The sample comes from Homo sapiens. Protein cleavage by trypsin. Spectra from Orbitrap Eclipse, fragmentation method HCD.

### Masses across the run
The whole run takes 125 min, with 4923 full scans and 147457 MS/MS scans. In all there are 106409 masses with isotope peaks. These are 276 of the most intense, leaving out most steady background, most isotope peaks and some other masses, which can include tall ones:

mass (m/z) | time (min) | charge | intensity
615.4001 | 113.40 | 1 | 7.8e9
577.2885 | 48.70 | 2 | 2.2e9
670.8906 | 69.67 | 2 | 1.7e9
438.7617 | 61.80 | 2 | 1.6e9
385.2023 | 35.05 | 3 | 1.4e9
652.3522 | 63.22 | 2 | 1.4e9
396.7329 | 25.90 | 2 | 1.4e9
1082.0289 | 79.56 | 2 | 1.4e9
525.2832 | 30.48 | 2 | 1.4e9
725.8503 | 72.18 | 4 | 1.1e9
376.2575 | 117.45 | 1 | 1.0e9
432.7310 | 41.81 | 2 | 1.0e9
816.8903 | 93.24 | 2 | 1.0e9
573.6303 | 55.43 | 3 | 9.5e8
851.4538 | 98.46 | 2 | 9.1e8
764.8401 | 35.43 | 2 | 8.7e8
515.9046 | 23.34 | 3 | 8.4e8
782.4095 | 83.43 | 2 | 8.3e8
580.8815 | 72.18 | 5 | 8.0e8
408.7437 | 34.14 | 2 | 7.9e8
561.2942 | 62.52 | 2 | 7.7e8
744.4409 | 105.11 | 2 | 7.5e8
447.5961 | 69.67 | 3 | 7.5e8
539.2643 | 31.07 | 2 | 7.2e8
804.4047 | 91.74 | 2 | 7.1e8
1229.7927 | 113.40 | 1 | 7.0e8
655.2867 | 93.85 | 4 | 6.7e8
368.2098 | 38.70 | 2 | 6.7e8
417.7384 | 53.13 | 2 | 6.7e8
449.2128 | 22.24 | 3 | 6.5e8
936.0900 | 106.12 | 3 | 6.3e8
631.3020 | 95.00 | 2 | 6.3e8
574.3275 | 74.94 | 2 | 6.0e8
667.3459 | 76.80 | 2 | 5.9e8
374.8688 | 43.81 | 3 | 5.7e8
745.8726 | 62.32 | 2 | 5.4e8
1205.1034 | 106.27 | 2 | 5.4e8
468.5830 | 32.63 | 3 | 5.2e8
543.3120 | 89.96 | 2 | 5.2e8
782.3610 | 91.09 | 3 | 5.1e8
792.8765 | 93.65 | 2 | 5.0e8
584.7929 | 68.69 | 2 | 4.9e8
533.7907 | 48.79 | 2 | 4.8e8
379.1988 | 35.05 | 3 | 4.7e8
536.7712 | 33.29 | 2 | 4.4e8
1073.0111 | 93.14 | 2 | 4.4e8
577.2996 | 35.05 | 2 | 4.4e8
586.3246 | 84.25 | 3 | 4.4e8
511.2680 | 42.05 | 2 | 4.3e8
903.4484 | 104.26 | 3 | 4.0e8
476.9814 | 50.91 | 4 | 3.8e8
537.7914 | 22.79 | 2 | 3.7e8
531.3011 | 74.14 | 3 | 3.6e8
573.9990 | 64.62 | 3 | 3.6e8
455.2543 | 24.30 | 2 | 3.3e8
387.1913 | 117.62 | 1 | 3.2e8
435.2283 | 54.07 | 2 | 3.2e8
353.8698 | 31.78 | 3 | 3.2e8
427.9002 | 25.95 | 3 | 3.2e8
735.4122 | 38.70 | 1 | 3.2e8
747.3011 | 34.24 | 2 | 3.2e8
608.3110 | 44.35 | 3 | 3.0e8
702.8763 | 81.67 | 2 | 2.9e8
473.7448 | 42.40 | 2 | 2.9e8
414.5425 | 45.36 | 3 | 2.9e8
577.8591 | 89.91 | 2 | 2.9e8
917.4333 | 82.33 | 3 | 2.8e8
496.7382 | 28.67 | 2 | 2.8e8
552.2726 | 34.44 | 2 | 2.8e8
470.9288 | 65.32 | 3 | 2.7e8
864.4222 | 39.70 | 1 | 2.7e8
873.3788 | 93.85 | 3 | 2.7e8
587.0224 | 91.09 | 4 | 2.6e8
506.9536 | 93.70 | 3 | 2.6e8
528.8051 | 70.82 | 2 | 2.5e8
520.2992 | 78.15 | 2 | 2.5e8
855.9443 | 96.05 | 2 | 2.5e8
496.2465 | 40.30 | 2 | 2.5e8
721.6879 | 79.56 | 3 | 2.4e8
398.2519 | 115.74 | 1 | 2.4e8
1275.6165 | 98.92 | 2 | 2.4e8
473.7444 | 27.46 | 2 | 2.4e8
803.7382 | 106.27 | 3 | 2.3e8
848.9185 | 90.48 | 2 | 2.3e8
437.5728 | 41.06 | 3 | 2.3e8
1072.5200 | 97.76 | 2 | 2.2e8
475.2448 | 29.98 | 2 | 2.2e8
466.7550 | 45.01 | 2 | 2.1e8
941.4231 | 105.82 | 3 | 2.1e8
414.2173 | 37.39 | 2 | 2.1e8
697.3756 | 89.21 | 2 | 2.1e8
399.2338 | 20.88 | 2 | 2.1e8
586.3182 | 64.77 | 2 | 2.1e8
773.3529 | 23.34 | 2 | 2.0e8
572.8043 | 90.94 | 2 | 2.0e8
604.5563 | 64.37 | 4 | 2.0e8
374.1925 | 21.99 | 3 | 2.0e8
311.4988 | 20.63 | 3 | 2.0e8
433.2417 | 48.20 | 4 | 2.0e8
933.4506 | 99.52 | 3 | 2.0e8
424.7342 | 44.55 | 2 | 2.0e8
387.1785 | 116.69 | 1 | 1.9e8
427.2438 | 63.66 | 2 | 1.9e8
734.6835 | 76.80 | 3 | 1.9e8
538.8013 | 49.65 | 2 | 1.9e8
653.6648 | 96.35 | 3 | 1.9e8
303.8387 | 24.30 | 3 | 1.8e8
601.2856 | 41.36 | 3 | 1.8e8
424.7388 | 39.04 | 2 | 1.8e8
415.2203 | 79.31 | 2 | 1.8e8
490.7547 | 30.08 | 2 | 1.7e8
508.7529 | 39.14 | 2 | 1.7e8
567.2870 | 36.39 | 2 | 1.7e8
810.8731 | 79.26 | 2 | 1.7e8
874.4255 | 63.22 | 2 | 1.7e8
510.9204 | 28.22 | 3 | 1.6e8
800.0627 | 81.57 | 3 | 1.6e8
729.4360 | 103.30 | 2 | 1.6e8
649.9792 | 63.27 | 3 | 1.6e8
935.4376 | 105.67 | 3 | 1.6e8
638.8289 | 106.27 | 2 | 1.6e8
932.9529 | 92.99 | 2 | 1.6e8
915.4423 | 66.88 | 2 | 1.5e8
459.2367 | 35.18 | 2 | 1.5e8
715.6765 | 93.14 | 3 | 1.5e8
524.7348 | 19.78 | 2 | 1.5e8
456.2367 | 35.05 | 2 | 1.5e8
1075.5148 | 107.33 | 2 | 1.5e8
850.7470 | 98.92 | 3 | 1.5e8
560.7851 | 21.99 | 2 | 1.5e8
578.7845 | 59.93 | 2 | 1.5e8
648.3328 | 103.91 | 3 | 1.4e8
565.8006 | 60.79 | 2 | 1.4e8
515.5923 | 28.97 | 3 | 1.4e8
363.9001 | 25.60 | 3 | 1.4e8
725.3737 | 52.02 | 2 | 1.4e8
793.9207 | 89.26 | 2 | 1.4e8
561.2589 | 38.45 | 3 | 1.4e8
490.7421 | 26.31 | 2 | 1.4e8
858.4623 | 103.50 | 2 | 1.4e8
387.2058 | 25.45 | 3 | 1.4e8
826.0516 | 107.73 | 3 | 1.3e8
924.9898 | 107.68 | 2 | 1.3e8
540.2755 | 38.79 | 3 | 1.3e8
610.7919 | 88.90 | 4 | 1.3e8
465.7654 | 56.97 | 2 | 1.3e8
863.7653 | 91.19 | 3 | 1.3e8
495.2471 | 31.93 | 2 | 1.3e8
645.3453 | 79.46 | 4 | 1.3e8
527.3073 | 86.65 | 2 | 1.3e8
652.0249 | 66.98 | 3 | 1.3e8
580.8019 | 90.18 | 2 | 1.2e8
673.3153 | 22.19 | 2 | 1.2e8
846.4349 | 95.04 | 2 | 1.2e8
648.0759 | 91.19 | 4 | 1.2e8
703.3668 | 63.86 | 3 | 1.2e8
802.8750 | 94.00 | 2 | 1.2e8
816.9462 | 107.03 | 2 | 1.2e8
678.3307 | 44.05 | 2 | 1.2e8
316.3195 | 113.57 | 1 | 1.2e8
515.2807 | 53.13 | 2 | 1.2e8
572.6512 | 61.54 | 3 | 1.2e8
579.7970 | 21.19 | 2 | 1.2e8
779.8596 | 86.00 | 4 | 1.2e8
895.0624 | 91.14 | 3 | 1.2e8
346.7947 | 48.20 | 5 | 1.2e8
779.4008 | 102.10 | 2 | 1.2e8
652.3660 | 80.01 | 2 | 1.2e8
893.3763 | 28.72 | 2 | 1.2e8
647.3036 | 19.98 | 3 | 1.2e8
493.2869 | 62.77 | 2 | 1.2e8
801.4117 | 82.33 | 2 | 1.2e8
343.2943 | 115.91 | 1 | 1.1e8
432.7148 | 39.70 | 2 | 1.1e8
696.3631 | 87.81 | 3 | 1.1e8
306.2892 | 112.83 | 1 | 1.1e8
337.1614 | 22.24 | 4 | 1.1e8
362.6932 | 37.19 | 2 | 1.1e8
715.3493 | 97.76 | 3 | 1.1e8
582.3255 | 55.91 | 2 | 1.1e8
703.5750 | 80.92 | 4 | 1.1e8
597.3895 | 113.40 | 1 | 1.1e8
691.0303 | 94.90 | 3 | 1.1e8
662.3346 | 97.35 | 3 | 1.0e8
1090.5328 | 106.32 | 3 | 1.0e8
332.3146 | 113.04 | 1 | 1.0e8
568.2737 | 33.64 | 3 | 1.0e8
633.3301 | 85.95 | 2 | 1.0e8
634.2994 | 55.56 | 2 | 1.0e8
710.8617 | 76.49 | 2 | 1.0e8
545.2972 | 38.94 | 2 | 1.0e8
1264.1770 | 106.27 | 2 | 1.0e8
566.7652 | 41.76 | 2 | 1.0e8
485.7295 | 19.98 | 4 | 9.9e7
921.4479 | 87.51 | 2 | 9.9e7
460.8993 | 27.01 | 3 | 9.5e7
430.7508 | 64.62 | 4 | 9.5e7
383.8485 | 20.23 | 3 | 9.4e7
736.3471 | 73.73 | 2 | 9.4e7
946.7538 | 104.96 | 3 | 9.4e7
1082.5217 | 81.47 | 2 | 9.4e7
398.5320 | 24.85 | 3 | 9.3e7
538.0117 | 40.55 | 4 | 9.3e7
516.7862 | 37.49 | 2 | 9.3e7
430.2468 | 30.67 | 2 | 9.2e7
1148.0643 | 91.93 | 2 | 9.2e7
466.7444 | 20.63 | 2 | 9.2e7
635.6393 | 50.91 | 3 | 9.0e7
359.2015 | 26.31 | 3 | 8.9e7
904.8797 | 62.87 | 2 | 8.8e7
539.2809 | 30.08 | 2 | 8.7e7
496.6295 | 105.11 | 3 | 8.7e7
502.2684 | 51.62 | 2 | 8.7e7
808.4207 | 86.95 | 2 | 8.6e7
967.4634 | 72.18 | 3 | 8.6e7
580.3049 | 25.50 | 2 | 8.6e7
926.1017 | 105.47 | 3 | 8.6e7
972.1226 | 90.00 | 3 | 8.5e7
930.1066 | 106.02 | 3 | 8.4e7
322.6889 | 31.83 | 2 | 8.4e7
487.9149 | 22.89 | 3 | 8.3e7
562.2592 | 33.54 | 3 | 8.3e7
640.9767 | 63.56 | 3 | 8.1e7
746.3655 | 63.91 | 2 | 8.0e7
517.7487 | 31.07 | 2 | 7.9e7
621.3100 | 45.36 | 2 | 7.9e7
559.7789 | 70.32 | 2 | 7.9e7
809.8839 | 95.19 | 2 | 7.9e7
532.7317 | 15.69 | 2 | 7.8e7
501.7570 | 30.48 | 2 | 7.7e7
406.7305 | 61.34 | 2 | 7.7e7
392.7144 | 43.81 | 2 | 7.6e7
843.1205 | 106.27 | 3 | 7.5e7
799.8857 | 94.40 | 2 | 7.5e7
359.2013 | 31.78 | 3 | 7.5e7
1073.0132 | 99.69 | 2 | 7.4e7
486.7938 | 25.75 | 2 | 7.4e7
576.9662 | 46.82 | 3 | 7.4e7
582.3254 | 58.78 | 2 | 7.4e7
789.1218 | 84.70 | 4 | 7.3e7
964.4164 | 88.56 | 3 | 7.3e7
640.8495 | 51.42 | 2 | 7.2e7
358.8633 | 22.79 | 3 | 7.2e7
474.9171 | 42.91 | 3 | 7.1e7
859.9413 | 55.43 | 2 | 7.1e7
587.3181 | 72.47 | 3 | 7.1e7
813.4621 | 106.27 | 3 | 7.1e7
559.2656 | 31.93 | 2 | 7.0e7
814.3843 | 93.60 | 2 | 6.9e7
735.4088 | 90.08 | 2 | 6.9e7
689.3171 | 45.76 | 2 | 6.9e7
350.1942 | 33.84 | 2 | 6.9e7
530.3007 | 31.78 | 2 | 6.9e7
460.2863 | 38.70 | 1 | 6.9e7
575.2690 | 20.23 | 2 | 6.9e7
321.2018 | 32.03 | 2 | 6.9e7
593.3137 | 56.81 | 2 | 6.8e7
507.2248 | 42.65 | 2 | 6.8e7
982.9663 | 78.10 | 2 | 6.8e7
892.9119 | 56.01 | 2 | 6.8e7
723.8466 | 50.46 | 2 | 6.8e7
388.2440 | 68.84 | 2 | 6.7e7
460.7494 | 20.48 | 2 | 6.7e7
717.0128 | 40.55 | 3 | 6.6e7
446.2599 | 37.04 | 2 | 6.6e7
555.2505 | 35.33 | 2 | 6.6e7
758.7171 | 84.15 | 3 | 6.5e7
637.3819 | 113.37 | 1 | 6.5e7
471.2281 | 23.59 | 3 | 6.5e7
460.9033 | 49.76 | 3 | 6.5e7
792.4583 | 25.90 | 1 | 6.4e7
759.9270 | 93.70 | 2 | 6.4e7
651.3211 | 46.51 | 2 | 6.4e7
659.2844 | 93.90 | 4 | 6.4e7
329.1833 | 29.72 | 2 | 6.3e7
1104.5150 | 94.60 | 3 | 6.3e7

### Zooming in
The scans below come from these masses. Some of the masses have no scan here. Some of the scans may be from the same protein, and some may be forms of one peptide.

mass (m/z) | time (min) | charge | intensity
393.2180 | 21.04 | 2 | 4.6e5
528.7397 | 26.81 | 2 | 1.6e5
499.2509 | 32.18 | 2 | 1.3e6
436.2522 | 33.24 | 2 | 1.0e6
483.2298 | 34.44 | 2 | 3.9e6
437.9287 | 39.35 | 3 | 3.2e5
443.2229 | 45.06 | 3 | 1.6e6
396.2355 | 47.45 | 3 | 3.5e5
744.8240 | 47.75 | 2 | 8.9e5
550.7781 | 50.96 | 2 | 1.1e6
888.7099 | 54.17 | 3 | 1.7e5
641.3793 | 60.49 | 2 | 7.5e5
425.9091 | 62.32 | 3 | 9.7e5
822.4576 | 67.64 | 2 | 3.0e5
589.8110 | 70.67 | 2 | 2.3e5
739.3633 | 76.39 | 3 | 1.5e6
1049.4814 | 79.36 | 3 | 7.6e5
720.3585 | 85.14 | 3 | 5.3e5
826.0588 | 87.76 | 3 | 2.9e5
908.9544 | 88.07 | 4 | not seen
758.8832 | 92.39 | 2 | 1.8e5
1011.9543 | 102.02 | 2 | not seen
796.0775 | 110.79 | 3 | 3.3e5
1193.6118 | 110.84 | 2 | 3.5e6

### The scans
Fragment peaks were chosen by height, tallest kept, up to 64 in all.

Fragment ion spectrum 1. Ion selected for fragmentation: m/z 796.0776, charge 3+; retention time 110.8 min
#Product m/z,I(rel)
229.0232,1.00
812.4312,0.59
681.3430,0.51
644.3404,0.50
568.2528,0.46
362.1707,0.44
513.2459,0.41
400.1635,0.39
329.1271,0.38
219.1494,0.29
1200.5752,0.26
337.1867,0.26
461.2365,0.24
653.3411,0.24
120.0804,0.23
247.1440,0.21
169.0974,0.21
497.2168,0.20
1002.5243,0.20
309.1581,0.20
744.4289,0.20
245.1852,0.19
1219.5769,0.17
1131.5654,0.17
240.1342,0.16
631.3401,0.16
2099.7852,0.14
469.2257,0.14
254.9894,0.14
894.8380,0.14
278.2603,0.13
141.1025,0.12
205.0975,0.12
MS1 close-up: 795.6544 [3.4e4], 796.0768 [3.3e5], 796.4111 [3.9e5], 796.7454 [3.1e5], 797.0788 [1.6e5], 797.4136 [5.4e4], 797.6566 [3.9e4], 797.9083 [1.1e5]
Putative IDs:
* FVDVLGLEEESLGSVPAPAC[Carbamidomethyl]ALL	strong, 90%
Interpreted peaks:
- y8, 812.43
- y6, 644.34
- internal-PAPAC[Carbamidomethyl]A, 568.25
- b3, 362.17
- internal-PAC[Carbamidomethyl]AL, 513.25
- internal-APAC[Carbamidomethyl], 400.16
- internal-PAC[Carbamidomethyl], 329.13
- a2, 219.15
- b11-H2O, 1200.58
- internal-PAPA, 337.19
- b4, 461.24
- imm. F, 120.08
- b2, 247.14
- internal-PA, 169.10
- internal-PAPAC[Carbamidomethyl], 497.22
- b9, 1002.52
- b7, 744.43
- y2, 245.19
- b10, 1131.57
- internal-APA, 240.13
- b6, 631.34
- internal-PA-CO, 141.10

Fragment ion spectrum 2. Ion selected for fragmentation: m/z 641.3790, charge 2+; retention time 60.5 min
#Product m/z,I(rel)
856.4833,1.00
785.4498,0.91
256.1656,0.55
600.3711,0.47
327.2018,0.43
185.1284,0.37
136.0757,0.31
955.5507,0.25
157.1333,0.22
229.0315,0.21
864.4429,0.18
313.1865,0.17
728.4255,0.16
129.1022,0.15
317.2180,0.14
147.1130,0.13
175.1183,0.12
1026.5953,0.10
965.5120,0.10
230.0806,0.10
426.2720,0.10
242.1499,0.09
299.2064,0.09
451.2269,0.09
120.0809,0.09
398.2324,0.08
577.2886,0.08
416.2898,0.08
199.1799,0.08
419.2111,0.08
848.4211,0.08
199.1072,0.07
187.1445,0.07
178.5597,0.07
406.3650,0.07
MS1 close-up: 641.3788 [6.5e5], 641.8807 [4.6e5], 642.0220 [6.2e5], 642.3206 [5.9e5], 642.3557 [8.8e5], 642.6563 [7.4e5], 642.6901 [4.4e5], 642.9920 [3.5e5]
Putative IDs:
* ALAAVAGGAPSVGIK	very strong, 99%
Interpreted peaks:
- y10, 856.48
- y9, 785.45
- b3, 256.17
- y6, 600.37
- b4, 327.20
- b2, 185.13
- y11, 955.55
- a2, 157.13
- internal-AAVA, 313.19
- y8, 728.43
- y1-H2O, 129.10
- y3, 317.22
- y1, 147.11
- y12, 1026.60
- b5, 426.27
- internal-AAV, 242.15
- y3-H2O, 299.21
- y4, 416.29

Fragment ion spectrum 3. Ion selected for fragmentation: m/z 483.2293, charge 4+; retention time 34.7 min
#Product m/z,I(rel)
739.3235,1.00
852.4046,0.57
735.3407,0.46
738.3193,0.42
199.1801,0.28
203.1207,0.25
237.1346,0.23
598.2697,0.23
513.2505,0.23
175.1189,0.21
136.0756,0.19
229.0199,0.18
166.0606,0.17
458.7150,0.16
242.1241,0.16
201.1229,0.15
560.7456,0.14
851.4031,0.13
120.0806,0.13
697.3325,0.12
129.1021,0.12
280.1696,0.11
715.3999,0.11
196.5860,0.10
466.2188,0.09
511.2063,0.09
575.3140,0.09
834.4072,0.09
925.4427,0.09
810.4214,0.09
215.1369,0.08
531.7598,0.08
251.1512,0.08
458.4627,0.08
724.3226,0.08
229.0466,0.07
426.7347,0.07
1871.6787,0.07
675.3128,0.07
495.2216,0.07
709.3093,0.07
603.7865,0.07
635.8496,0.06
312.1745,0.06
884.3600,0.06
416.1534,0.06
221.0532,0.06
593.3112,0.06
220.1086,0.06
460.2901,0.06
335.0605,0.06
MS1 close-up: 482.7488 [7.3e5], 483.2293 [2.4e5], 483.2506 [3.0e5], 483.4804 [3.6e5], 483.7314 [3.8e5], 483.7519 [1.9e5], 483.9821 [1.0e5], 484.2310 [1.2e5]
Putative IDs:
* VHLENMGSHDIVDGNHR	very strong, 99%
Interpreted peaks:
- b2, 237.13
- y5, 598.27
- y1, 175.12
- y16 4+ M+1, 458.72
- y4 2+, 242.12
- b10 2+, 560.75
- y6, 697.33
- y4-NH3, 466.22
- y8, 925.44
- y7, 810.42
- y9 2+, 531.76
- y16 4+, 458.46
- b13 2+, 724.32
- y11 2+, 603.79
- y2, 312.17
- b5, 593.31

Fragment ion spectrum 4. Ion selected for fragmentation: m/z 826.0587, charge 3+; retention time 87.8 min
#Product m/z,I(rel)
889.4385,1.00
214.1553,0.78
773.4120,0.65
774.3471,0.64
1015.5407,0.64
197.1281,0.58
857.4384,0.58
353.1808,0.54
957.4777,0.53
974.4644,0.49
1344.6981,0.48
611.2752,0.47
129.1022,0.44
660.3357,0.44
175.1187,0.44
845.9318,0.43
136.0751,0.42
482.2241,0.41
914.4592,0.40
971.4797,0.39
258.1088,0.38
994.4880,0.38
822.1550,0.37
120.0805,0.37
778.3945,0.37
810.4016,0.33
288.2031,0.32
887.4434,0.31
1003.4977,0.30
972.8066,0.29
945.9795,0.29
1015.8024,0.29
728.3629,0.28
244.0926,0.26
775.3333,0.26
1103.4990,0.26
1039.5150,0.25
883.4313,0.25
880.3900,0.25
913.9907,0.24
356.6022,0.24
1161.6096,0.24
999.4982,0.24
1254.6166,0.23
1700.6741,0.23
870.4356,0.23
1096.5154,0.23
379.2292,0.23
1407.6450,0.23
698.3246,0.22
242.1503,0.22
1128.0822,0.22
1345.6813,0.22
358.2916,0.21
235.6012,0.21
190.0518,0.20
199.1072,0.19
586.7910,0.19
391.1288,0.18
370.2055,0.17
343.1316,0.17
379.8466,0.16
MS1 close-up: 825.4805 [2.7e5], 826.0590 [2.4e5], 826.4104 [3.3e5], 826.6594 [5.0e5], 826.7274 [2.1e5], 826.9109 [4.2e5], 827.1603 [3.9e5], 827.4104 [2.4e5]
Putative IDs:
* RAPLATMESLSDTESLYSFDSR	strong, 90%
Interpreted peaks:
- y6, 774.35
- b9, 957.48
- y8, 974.46
- y5, 611.28
- y1, 175.12
- imm. Y, 136.08
- imm. F, 120.08
- y7, 887.44
- y9, 1103.50
- b12-H2O, 1254.62
- b8, 870.44

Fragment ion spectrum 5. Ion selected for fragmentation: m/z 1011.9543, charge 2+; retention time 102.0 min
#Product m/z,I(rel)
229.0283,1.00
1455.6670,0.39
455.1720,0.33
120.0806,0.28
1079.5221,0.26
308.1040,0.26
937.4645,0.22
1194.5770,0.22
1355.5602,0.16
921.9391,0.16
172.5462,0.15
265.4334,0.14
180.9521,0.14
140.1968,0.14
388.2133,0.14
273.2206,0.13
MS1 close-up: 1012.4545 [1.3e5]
Putative IDs:
* FC[Carbamidomethyl]FLTC[Carbamidomethyl]DAASYLGDNLR	strong, 90%
Interpreted peaks:
- y13, 1455.67
- b3, 455.17
- imm. F, 120.08
- y10, 1079.52
- b2, 308.10
- y8, 937.46
- y11, 1194.58

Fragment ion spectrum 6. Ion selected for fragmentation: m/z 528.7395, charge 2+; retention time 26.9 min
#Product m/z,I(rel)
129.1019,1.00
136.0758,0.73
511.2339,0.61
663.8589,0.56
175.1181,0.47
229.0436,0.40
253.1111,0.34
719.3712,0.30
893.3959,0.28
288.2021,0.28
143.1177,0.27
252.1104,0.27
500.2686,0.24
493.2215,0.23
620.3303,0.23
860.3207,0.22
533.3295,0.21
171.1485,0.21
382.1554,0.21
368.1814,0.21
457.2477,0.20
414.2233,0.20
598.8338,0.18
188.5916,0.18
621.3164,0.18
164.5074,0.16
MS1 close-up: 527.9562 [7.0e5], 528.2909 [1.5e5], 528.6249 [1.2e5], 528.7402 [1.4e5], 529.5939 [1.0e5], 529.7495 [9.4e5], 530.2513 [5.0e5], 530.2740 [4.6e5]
Putative IDs: no reliable match

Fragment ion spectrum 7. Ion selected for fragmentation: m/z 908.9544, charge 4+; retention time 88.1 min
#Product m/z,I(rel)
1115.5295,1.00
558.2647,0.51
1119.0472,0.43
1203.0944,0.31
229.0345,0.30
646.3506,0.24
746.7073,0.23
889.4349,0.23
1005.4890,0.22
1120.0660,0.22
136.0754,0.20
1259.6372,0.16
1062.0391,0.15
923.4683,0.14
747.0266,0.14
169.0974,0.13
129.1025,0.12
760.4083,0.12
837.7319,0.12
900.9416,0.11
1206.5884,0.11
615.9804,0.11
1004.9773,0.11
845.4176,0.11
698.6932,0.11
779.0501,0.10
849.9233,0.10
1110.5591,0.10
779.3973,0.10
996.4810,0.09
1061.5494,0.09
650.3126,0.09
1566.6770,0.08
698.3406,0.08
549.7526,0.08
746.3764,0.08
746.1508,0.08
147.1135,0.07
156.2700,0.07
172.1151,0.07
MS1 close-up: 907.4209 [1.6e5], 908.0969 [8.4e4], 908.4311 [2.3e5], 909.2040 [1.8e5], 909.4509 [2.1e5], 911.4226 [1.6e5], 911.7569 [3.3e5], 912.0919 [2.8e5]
Putative IDs:
* GSPSLHAVLERDEGHLFYIDPAIPEENPSLSSR	strong, 90%
Interpreted peaks:
- y10, 1115.53
- y10 2+, 558.26
- b20 2+, 1119.05
- b22 2+, 1203.09
- y6, 646.35
- y8, 889.43
- imm. Y, 136.08
- b23 2+, 1259.64
- b17 2+, 923.47
- internal-PA, 169.10
- y7, 760.41
- b17 3+, 615.98
- b16 2+, 849.92
- b20-NH3 2+, 1110.56
- b27 3+, 996.48
- b19 2+, 1061.55
- y10-NH3 2+, 549.75
- b20 3+, 746.38

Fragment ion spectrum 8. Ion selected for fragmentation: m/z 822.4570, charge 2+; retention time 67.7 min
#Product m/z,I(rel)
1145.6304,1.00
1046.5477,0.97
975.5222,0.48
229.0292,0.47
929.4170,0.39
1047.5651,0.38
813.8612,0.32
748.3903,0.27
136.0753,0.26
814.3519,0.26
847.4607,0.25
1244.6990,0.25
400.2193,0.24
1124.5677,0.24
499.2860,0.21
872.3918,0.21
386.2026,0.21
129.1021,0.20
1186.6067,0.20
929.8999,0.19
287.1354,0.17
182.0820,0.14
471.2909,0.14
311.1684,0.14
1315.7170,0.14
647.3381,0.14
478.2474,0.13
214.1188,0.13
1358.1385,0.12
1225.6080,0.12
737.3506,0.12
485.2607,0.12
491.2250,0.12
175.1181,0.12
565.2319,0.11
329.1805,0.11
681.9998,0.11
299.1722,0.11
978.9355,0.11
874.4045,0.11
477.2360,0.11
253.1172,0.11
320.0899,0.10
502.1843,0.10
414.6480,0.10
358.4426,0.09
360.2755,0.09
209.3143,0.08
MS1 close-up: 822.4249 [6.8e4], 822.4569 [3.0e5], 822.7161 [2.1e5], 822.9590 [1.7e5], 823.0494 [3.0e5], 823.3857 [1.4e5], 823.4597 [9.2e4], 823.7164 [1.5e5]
Putative IDs:
* ISQAVVAQVTGISQSR	very strong, 99%
Interpreted peaks:
- y11, 1145.63
- y10, 1046.55
- y9, 975.52
- y7, 748.39
- y8, 847.46
- y12, 1244.70
- b4, 400.22
- b5, 499.29
- internal-SQAV, 386.20
- internal-SQA, 287.14
- a5, 471.29
- b3-H2O, 311.17
- y13, 1315.72
- y6, 647.34
- y1, 175.12
- b3, 329.18
- internal-QAV, 299.17
- y4, 477.24

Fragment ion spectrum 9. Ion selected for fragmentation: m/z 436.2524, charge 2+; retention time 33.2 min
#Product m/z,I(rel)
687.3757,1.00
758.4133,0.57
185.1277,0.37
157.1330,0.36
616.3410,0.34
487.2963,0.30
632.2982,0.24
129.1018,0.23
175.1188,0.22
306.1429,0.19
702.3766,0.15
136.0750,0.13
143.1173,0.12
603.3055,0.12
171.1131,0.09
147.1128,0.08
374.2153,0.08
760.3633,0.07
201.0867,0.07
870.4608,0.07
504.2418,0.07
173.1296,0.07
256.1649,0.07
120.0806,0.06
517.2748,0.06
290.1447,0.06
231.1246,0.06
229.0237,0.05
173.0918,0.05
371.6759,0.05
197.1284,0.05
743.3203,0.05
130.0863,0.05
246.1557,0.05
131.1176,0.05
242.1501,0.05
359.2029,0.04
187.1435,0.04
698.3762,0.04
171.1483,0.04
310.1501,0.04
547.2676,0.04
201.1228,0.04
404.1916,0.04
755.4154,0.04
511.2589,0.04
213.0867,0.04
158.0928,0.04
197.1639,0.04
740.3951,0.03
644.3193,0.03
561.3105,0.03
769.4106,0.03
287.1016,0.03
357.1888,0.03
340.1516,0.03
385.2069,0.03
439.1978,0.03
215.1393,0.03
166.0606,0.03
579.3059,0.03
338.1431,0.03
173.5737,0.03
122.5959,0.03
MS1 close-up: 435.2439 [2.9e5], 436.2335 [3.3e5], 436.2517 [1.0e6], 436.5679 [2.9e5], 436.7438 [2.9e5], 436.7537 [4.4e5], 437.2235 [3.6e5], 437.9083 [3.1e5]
Putative IDs:
* LAAELQAR	very strong, 99%
Interpreted peaks:
- y6, 687.38
- y7, 758.41
- b2, 185.13
- a2, 157.13
- y5, 616.34
- y4, 487.30
- y1, 175.12
- y3, 374.22
- internal-AE, 201.09
- b3, 256.16
- internal-AE-CO, 173.09
- y2, 246.16
- internal-LQ, 242.15
- y1-NH3, 158.09
- y7-H2O, 740.40
- y3-NH3, 357.19
- b4, 385.21

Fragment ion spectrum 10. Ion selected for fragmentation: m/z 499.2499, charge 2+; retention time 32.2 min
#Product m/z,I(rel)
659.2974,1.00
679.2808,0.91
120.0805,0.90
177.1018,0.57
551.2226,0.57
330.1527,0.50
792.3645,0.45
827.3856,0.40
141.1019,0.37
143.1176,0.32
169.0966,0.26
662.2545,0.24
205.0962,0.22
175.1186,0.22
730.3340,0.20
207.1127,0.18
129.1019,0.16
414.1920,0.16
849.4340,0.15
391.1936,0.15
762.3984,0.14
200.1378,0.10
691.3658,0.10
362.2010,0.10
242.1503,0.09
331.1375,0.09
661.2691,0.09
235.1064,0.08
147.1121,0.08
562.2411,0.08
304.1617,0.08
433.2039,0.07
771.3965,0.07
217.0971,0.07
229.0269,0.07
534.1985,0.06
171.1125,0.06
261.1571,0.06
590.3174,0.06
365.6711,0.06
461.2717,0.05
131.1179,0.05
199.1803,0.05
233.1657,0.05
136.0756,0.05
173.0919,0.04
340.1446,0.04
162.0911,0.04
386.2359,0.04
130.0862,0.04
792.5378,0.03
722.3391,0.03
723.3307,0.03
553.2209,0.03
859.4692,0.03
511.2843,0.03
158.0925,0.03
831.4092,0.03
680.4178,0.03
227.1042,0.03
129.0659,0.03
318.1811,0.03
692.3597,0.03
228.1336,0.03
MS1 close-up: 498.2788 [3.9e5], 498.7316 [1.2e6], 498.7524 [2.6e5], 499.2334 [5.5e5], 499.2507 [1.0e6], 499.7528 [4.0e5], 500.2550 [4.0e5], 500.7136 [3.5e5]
Putative IDs:
* GIPAPEEER	very strong, 99%
Interpreted peaks:
- y5, 659.30
- y5 2+, 330.15
- y7, 827.39
- a2, 143.12
- y1, 175.12
- y6, 730.33
- y4, 562.24
- y2, 304.16
- y3, 433.20
- b2, 171.11
- y6 2+, 365.67
- y1-NH3, 158.09
Another precursor seems to contribute: FSATEVTNK (2+, m/z 498.75): y1 147.11, b2 235.11, y2 261.16, y3 362.20, y4 461.27, y5 590.32, y7 762.40, y8 849.43

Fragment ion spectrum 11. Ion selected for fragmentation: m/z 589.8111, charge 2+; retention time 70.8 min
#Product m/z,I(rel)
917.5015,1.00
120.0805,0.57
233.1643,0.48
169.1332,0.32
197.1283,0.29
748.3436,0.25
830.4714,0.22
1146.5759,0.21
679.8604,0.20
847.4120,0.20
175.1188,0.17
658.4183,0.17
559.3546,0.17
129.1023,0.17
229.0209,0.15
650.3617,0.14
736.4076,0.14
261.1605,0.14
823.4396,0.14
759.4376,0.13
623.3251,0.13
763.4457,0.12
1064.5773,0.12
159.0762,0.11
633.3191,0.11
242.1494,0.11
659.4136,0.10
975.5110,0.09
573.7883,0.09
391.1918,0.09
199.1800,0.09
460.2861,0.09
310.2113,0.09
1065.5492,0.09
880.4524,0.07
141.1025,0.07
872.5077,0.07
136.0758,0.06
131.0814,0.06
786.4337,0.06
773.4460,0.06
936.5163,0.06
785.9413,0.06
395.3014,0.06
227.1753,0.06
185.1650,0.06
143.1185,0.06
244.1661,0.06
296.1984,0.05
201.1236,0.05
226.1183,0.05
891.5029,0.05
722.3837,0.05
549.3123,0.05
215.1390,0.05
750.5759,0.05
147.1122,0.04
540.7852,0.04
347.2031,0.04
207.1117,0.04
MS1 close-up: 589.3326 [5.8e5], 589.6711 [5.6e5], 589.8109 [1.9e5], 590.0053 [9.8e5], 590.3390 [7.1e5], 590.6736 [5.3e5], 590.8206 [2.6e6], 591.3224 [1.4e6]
Putative IDs:
* SAEQLTNFLR	strong, 95%
Interpreted peaks:
- imm. F, 120.08
- y1, 175.12
- y5, 650.36
- y6, 763.45
- b2, 159.08
- a2, 131.08
- y7, 891.50
- y4, 549.31
Another precursor seems to contribute: LFSGDVVLTAR (2+, m/z 589.33): b2 261.16, y3 347.20, y4 460.29, y5 559.35, y7 773.45, y8 830.47, y9 917.50, y10 1064.58

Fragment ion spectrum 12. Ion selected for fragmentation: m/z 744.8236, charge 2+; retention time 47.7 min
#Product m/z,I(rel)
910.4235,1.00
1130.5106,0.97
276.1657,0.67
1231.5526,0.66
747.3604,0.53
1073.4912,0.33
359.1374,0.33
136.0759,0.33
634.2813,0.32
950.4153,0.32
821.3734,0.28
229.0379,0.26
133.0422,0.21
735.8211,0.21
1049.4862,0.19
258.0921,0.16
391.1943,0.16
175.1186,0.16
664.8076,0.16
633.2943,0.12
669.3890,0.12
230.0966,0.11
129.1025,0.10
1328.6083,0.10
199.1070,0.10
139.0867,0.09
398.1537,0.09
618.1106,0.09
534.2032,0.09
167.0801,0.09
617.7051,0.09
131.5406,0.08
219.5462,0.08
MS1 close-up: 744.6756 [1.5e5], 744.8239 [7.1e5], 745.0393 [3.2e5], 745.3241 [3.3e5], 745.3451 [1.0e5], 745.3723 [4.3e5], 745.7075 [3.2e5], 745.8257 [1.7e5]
Putative IDs:
* C[Carbamidomethyl]PTGYYLNEDTR	very strong, 99%
Interpreted peaks:
- y7, 910.42
- y9, 1130.51
- y2, 276.17
- y10, 1231.55
- y6, 747.36
- y8, 1073.49
- b3, 359.14
- imm. Y, 136.08
- y5, 634.28
- a1, 133.04
- prec-H2O 2+, 735.82
- b2, 258.09
- y3, 391.19
- y1, 175.12
- y11 2+, 664.81
- a2, 230.10
- y11, 1328.61
- internal-PT, 199.11

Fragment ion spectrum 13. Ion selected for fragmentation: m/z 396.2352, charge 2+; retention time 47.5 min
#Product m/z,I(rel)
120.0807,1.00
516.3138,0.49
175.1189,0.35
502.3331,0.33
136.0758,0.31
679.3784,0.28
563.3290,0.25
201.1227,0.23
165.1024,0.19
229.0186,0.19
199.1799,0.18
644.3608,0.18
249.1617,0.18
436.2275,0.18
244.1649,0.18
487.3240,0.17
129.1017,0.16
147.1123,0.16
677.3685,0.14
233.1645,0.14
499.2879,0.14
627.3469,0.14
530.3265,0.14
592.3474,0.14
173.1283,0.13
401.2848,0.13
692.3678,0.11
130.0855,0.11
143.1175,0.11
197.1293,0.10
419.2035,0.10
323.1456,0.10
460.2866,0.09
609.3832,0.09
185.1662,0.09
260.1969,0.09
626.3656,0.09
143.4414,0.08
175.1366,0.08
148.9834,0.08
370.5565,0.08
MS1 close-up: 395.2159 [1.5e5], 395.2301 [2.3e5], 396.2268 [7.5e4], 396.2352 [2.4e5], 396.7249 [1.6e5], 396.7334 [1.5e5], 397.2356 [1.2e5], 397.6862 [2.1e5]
Putative IDs: not identified

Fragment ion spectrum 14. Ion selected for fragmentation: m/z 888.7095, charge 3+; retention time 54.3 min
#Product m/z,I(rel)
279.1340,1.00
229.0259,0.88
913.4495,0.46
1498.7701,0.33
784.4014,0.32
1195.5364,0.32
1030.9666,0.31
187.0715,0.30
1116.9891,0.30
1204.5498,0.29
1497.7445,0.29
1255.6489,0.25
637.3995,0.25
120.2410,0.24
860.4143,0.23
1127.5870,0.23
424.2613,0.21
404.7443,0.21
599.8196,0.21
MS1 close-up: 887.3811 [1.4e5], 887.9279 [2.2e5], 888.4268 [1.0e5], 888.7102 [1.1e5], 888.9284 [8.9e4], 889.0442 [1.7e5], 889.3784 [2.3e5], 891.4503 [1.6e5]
Putative IDs:
* ADASSGDWDTENC[Carbamidomethyl]QTLETQAAHTR	strong, 90%
Interpreted peaks:
- y8, 913.45
- y7, 784.40
- y17 2+, 1030.97
- b2, 187.07
- y19 2+, 1116.99
- y11, 1255.65
- y10, 1127.59

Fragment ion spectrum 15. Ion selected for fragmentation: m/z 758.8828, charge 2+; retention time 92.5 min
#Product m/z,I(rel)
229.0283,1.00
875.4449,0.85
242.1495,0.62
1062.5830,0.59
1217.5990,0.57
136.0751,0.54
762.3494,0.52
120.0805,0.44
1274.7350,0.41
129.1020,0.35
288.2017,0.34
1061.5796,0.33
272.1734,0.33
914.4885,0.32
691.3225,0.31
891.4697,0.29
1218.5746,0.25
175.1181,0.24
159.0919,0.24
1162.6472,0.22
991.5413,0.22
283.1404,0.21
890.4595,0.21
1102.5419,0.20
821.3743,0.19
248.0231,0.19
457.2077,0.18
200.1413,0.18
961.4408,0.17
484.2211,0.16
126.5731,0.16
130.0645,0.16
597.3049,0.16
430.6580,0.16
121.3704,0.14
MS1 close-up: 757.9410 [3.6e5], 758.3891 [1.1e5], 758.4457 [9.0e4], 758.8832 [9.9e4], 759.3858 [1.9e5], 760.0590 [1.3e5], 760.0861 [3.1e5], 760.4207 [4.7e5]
Putative IDs:
* WLDNILAC[Carbamidomethyl]QDLR	strong, 95%
Interpreted peaks:
- y7, 875.44
- y10, 1217.60
- y6, 762.35
- y2, 288.20
- a2, 272.17
- y5, 691.32
- y1, 175.12
- imm. W, 159.09

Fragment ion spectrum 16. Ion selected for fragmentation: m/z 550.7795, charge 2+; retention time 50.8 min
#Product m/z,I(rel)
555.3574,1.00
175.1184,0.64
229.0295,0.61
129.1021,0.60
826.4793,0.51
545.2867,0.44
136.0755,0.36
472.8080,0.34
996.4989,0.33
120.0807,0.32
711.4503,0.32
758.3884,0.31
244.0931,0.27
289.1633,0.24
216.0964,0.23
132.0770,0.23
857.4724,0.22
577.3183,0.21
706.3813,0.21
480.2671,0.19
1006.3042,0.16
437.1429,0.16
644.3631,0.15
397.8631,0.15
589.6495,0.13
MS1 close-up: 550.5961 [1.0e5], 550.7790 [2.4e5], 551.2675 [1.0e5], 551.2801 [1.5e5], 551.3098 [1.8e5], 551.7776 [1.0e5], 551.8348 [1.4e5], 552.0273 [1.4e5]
Putative IDs:
* NEVNVPC[Carbamidomethyl]LR	very strong, 99%
Interpreted peaks:
- y1, 175.12
- y4, 545.29
- y6, 758.39
- b2, 244.09
- a2, 216.10
- y7, 857.47
- y5, 644.36

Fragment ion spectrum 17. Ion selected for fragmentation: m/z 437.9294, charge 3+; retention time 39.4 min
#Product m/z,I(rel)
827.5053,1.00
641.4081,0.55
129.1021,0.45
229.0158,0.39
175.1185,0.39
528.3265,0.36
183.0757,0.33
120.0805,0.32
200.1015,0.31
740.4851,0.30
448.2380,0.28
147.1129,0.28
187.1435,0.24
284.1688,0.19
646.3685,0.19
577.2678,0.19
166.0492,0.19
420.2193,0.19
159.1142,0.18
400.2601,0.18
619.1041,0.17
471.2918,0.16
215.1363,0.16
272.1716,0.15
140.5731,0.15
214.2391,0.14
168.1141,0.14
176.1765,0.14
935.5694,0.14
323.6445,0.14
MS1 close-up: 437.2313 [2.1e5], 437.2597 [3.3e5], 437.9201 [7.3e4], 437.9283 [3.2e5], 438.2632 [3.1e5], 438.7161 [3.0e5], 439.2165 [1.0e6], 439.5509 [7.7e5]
Putative IDs:
* AQATISVLQKPR	very strong, 99%
Interpreted peaks:
- y7, 827.51
- y5, 641.41
- y1, 175.12
- y4, 528.33
- b2-NH3, 183.08
- b2, 200.10
- y6, 740.49
- internal-TI-CO, 187.14
- y3, 400.26
- internal-TI, 215.14
- y2, 272.17

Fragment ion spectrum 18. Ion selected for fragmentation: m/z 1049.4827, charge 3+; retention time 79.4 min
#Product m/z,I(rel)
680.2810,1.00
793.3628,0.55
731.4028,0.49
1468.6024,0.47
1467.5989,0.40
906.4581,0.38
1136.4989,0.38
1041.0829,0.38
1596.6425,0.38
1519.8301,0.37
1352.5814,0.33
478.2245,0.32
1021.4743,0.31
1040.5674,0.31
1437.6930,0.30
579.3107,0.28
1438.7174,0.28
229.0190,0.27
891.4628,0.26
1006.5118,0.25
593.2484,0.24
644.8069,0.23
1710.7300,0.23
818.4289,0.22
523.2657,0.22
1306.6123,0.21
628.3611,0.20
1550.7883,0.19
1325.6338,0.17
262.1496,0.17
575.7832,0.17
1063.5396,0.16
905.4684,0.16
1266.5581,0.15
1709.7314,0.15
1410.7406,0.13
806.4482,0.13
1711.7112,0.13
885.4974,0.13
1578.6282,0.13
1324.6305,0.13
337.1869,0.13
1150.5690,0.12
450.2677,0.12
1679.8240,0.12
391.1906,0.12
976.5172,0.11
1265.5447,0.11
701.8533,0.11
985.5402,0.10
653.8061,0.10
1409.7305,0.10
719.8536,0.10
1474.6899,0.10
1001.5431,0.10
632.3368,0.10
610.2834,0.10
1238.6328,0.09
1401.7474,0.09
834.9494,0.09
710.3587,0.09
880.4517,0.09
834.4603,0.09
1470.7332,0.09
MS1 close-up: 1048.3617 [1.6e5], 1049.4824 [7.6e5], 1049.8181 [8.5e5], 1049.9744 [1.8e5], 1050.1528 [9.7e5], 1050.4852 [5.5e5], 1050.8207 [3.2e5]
Putative IDs:
* RLSTSSVSSTGSSSLLEDSEDDLLSDSESR	very strong, 99%
Interpreted peaks:
- y6, 680.28
- y7, 793.36
- b7, 731.40
- y13 M+1, 1468.60
- y13, 1467.60
- y8, 906.46
- y10, 1136.50
- y14, 1596.64
- y12, 1352.58
- y4, 478.22
- y9, 1021.47
- b15, 1437.69
- b10, 1006.51
- y5, 593.25
- y15 M+1, 1710.73
- b8, 818.43
- b11-H2O 2+, 523.27
- b14-H2O, 1306.61
- b16, 1550.79
- b14 M+1, 1325.63
- y2, 262.15
- b12 2+, 575.78
- b11, 1063.54
- b9, 905.47
- y11 M+1, 1266.56
- y15, 1709.73
- y14-H2O, 1578.63
- b14, 1324.63
- b12, 1150.57
- b17, 1679.82
- y3, 391.19
- y11, 1265.54
- b14-H2O 2+, 653.81
- b6, 632.34
- b15-H2O 2+, 710.36

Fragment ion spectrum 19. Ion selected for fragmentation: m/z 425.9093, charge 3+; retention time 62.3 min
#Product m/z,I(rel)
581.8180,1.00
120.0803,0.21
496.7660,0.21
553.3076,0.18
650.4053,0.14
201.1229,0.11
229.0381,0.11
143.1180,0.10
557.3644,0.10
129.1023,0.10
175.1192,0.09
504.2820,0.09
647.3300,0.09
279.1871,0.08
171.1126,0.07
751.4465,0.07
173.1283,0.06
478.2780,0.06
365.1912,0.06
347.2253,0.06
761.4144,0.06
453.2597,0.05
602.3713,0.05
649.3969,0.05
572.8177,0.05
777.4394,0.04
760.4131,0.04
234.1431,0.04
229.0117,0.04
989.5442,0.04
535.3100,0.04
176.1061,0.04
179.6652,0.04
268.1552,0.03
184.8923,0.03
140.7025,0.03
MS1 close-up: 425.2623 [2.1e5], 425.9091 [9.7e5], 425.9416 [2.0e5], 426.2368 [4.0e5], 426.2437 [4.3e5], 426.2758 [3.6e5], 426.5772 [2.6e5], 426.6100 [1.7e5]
Putative IDs:
* IGLSQLEGFRR	very strong, 99%
Interpreted peaks:
- y10 2+, 581.82
- imm. F, 120.08
- y8 2+, 496.77
- y9 2+, 553.31
- internal-LS, 201.12
- a2, 143.12
- y1, 175.12
- y5-NH3, 647.33
- b2, 171.11
- internal-LS-CO, 173.13
- y10-H2O 2+, 572.82
- y6, 777.44
- y6-NH3, 760.41
- y4, 535.31
- y4 2+, 268.16

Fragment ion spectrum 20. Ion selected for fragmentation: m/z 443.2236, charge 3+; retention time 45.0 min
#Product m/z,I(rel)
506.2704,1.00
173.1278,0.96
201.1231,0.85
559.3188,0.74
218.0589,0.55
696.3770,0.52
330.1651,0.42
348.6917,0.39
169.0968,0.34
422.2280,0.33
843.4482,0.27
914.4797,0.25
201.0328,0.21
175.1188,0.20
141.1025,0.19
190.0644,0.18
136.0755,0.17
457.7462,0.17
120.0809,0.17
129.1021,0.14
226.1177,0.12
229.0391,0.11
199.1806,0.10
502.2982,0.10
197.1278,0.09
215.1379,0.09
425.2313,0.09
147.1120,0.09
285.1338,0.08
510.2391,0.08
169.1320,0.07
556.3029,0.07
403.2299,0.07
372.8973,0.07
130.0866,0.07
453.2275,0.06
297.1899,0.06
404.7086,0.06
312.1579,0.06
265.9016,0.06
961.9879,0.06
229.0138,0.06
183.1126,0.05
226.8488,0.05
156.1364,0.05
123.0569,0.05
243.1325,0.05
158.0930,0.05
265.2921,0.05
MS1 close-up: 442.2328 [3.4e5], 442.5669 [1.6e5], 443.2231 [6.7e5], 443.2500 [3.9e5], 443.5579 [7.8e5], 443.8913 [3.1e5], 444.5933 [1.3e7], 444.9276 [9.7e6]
Putative IDs:
* GC[Carbamidomethyl]VPAFHGVVER	very strong, 99%
Interpreted peaks:
- y9 2+, 506.27
- y5, 559.32
- b2, 218.06
- y6, 696.38
- y6 2+, 348.69
- internal-PA, 169.10
- y7 2+, 422.23
- y7, 843.45
- y8, 914.48
- y1, 175.12
- internal-PA-CO, 141.10
- a2, 190.06
- y8 2+, 457.75
- imm. F, 120.08
- y4, 502.30
- internal-VP, 197.13
- internal-FH, 285.13
- internal-VP-CO, 169.13
- y3, 403.23
- internal-PAFH, 453.23
- y1-NH3, 158.09

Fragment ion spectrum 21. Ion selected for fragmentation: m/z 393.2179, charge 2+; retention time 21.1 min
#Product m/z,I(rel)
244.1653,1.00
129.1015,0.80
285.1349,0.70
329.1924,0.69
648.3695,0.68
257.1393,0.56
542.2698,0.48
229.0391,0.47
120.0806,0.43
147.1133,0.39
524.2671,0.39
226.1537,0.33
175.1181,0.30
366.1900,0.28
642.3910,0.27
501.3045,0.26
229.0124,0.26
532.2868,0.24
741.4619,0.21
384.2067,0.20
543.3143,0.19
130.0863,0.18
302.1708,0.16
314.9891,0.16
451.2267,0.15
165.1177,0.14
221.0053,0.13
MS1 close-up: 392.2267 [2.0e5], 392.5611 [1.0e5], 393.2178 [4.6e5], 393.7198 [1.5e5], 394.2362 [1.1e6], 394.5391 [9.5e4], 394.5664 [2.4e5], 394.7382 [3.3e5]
Putative IDs:
* HFVSAPK	very strong, 98%
Interpreted peaks:
- y2, 244.17
- y1-H2O, 129.10
- b2, 285.13
- y6, 648.37
- a2, 257.14
- b5, 542.27
- imm. F, 120.08
- y1, 147.11
- b5-H2O, 524.27
- y2-H2O, 226.15
- b3-H2O, 366.19
- y5, 501.30
- b3, 384.21
- y1-NH3, 130.09

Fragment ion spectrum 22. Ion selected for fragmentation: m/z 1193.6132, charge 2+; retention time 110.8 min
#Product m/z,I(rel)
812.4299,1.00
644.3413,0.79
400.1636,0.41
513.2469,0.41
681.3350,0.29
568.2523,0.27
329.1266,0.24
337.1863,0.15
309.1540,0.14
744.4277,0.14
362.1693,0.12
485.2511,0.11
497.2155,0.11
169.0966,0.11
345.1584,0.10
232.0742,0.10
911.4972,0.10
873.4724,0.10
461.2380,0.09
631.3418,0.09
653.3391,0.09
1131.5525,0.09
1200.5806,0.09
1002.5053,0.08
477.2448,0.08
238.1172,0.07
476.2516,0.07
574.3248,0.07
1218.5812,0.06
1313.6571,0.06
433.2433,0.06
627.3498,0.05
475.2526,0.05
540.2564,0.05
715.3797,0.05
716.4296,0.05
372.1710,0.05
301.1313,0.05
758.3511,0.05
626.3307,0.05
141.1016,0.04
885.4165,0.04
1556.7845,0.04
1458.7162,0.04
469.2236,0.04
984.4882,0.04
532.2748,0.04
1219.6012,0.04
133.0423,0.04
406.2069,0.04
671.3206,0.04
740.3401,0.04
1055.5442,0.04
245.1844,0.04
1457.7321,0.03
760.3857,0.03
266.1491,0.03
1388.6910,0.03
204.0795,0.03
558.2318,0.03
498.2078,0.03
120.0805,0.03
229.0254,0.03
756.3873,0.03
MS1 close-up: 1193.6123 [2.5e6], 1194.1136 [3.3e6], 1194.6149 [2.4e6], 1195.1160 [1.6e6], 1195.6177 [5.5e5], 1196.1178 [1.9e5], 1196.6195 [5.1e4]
Same neutral mass as scan 1, in a different charge state and at about the same time. Shared peaks include that scan's b4, b6, b7, b9, b10, y2, y6 and y8.
Putative IDs:
* FVDVLGLEEESLGSVPAPAC[Carbamidomethyl]ALL	very strong, 99%
Interpreted peaks:
- y8, 812.43
- y6, 644.34
- internal-APAC[Carbamidomethyl], 400.16
- internal-PAC[Carbamidomethyl]AL, 513.25
- internal-PAPAC[Carbamidomethyl]A, 568.25
- internal-PAC[Carbamidomethyl], 329.13
- internal-PAPA, 337.19
- b7, 744.43
- b3, 362.17
- internal-PAPAC[Carbamidomethyl], 497.22
- internal-PA, 169.10
- internal-C[Carbamidomethyl]AL, 345.16
- internal-AC[Carbamidomethyl], 232.07
- y9, 911.50
- b8, 873.47
- b4, 461.24
- b6, 631.34
- b10, 1131.55
- b11-H2O, 1200.58
- b9, 1002.51
- y4, 476.25
- b5, 574.32
- b11, 1218.58
- b12-H2O, 1313.66
- a4, 433.24
- y7, 715.38
- a7, 716.43
- internal-PA-CO, 141.10
- b15-H2O, 1556.78
- b9-H2O, 984.49
- imm. C(cam), 133.04
- y11, 1055.54
- y2, 245.18
- internal-PAP, 266.15
- b13, 1388.69
- internal-AC[Carbamidomethyl]-CO, 204.08
- imm. F, 120.08

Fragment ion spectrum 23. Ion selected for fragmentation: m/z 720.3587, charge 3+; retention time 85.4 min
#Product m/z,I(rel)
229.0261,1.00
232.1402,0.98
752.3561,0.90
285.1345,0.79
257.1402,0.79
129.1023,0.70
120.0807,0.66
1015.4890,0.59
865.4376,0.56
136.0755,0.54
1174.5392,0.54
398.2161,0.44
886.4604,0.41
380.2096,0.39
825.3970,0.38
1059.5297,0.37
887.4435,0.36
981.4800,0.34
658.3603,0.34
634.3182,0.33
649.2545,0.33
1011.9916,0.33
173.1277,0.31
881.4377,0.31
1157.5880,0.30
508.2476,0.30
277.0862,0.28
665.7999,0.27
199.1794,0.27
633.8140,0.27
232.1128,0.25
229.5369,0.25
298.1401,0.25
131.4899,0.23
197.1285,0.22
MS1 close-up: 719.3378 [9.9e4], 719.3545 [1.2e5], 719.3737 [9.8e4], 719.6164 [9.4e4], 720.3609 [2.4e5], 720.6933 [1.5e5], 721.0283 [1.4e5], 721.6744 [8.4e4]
Putative IDs:
* HFILFNNVDGHLYELDGR	very strong, 99%
Interpreted peaks:
- y2, 232.14
- y6, 752.36
- b2, 285.13
- a2, 257.14
- imm. F, 120.08
- y7, 865.44
- imm. Y, 136.08
- y10, 1174.54
- b3, 398.22
- b7, 886.46
- b3-H2O, 380.21
- y9, 1059.53
- b5, 658.36
- y15 2+, 881.44
- b10, 1157.59

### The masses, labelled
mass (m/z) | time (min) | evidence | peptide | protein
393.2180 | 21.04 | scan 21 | HFVSAPK | NPTN
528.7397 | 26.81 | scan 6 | not assigned | -
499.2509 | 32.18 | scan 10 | GIPAPEEER | AHSA1
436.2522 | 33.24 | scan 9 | LAAELQAR | DAGLA
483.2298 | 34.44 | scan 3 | VHLENMGSHDIVDGNHR | SPTBN1 (or a close relative)
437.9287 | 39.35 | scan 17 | AQATISVLQKPR | NPTN
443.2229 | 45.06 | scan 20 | GC[Carbamidomethyl]VPAFHGVVER | ITPKA
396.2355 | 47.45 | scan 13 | not assigned | -
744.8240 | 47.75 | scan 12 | C[Carbamidomethyl]PTGYYLNEDTR | FBN1
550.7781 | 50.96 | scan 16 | NEVNVPC[Carbamidomethyl]LR | FRY
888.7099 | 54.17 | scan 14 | ADASSGDWDTENC[Carbamidomethyl]QTLETQAAHTR | ADGRB2
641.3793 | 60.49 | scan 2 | ALAAVAGGAPSVGIK | PSMA2
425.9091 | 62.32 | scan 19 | IGLSQLEGFRR | DAGLA
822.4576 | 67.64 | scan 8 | ISQAVVAQVTGISQSR | HMBOX1
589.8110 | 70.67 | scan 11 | SAEQLTNFLR | FRY
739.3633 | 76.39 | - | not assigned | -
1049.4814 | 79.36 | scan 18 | RLSTSSVSSTGSSSLLEDSEDDLLSDSESR | ITPKA
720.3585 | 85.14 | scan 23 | HFILFNNVDGHLYELDGR | UCHL1
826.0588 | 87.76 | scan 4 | RAPLATMESLSDTESLYSFDSR | DAGLA
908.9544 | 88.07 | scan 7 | GSPSLHAVLERDEGHLFYIDPAIPEENPSLSSR | DAGLA
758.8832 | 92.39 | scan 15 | WLDNILAC[Carbamidomethyl]QDLR | FRY
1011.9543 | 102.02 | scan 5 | FC[Carbamidomethyl]FLTC[Carbamidomethyl]DAASYLGDNLR | FRY
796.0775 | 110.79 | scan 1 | FVDVLGLEEESLGSVPAPAC[Carbamidomethyl]ALL | UCHL1
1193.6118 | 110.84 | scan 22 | FVDVLGLEEESLGSVPAPAC[Carbamidomethyl]ALL | UCHL1

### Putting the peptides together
- Scans 1, 22 and 23: 2 peptides of Ubiquitin carboxyl-terminal hydrolase isozyme L1 (UCHL1, P09936). These scans cover residues 28-50 and 161-178 of its 223 residues.
- Scans 4, 7, 9 and 19: 4 peptides of Diacylglycerol lipase-alpha (DAGLA, Q9Y4D2). These scans cover residues 529-539, 766-795 and 805-837 of its 1042 residues.
- Scans 5, 11, 15 and 16: 4 peptides of Protein furry homolog (FRY, Q5TBA9). These scans cover residues 330-338, 1186-1197, 1822-1831 and 2718-2734 of its 3013 residues.
- Scans 17 and 21: 2 peptides of Neuroplastin (NPTN, Q9Y639). These scans cover residues 138-149 and 221-227 of its 398 residues.
- Scans 18 and 20: 2 peptides of Inositol-trisphosphate 3-kinase A (ITPKA, P23677). These scans cover residues 119-148 and 229-240 of its 461 residues.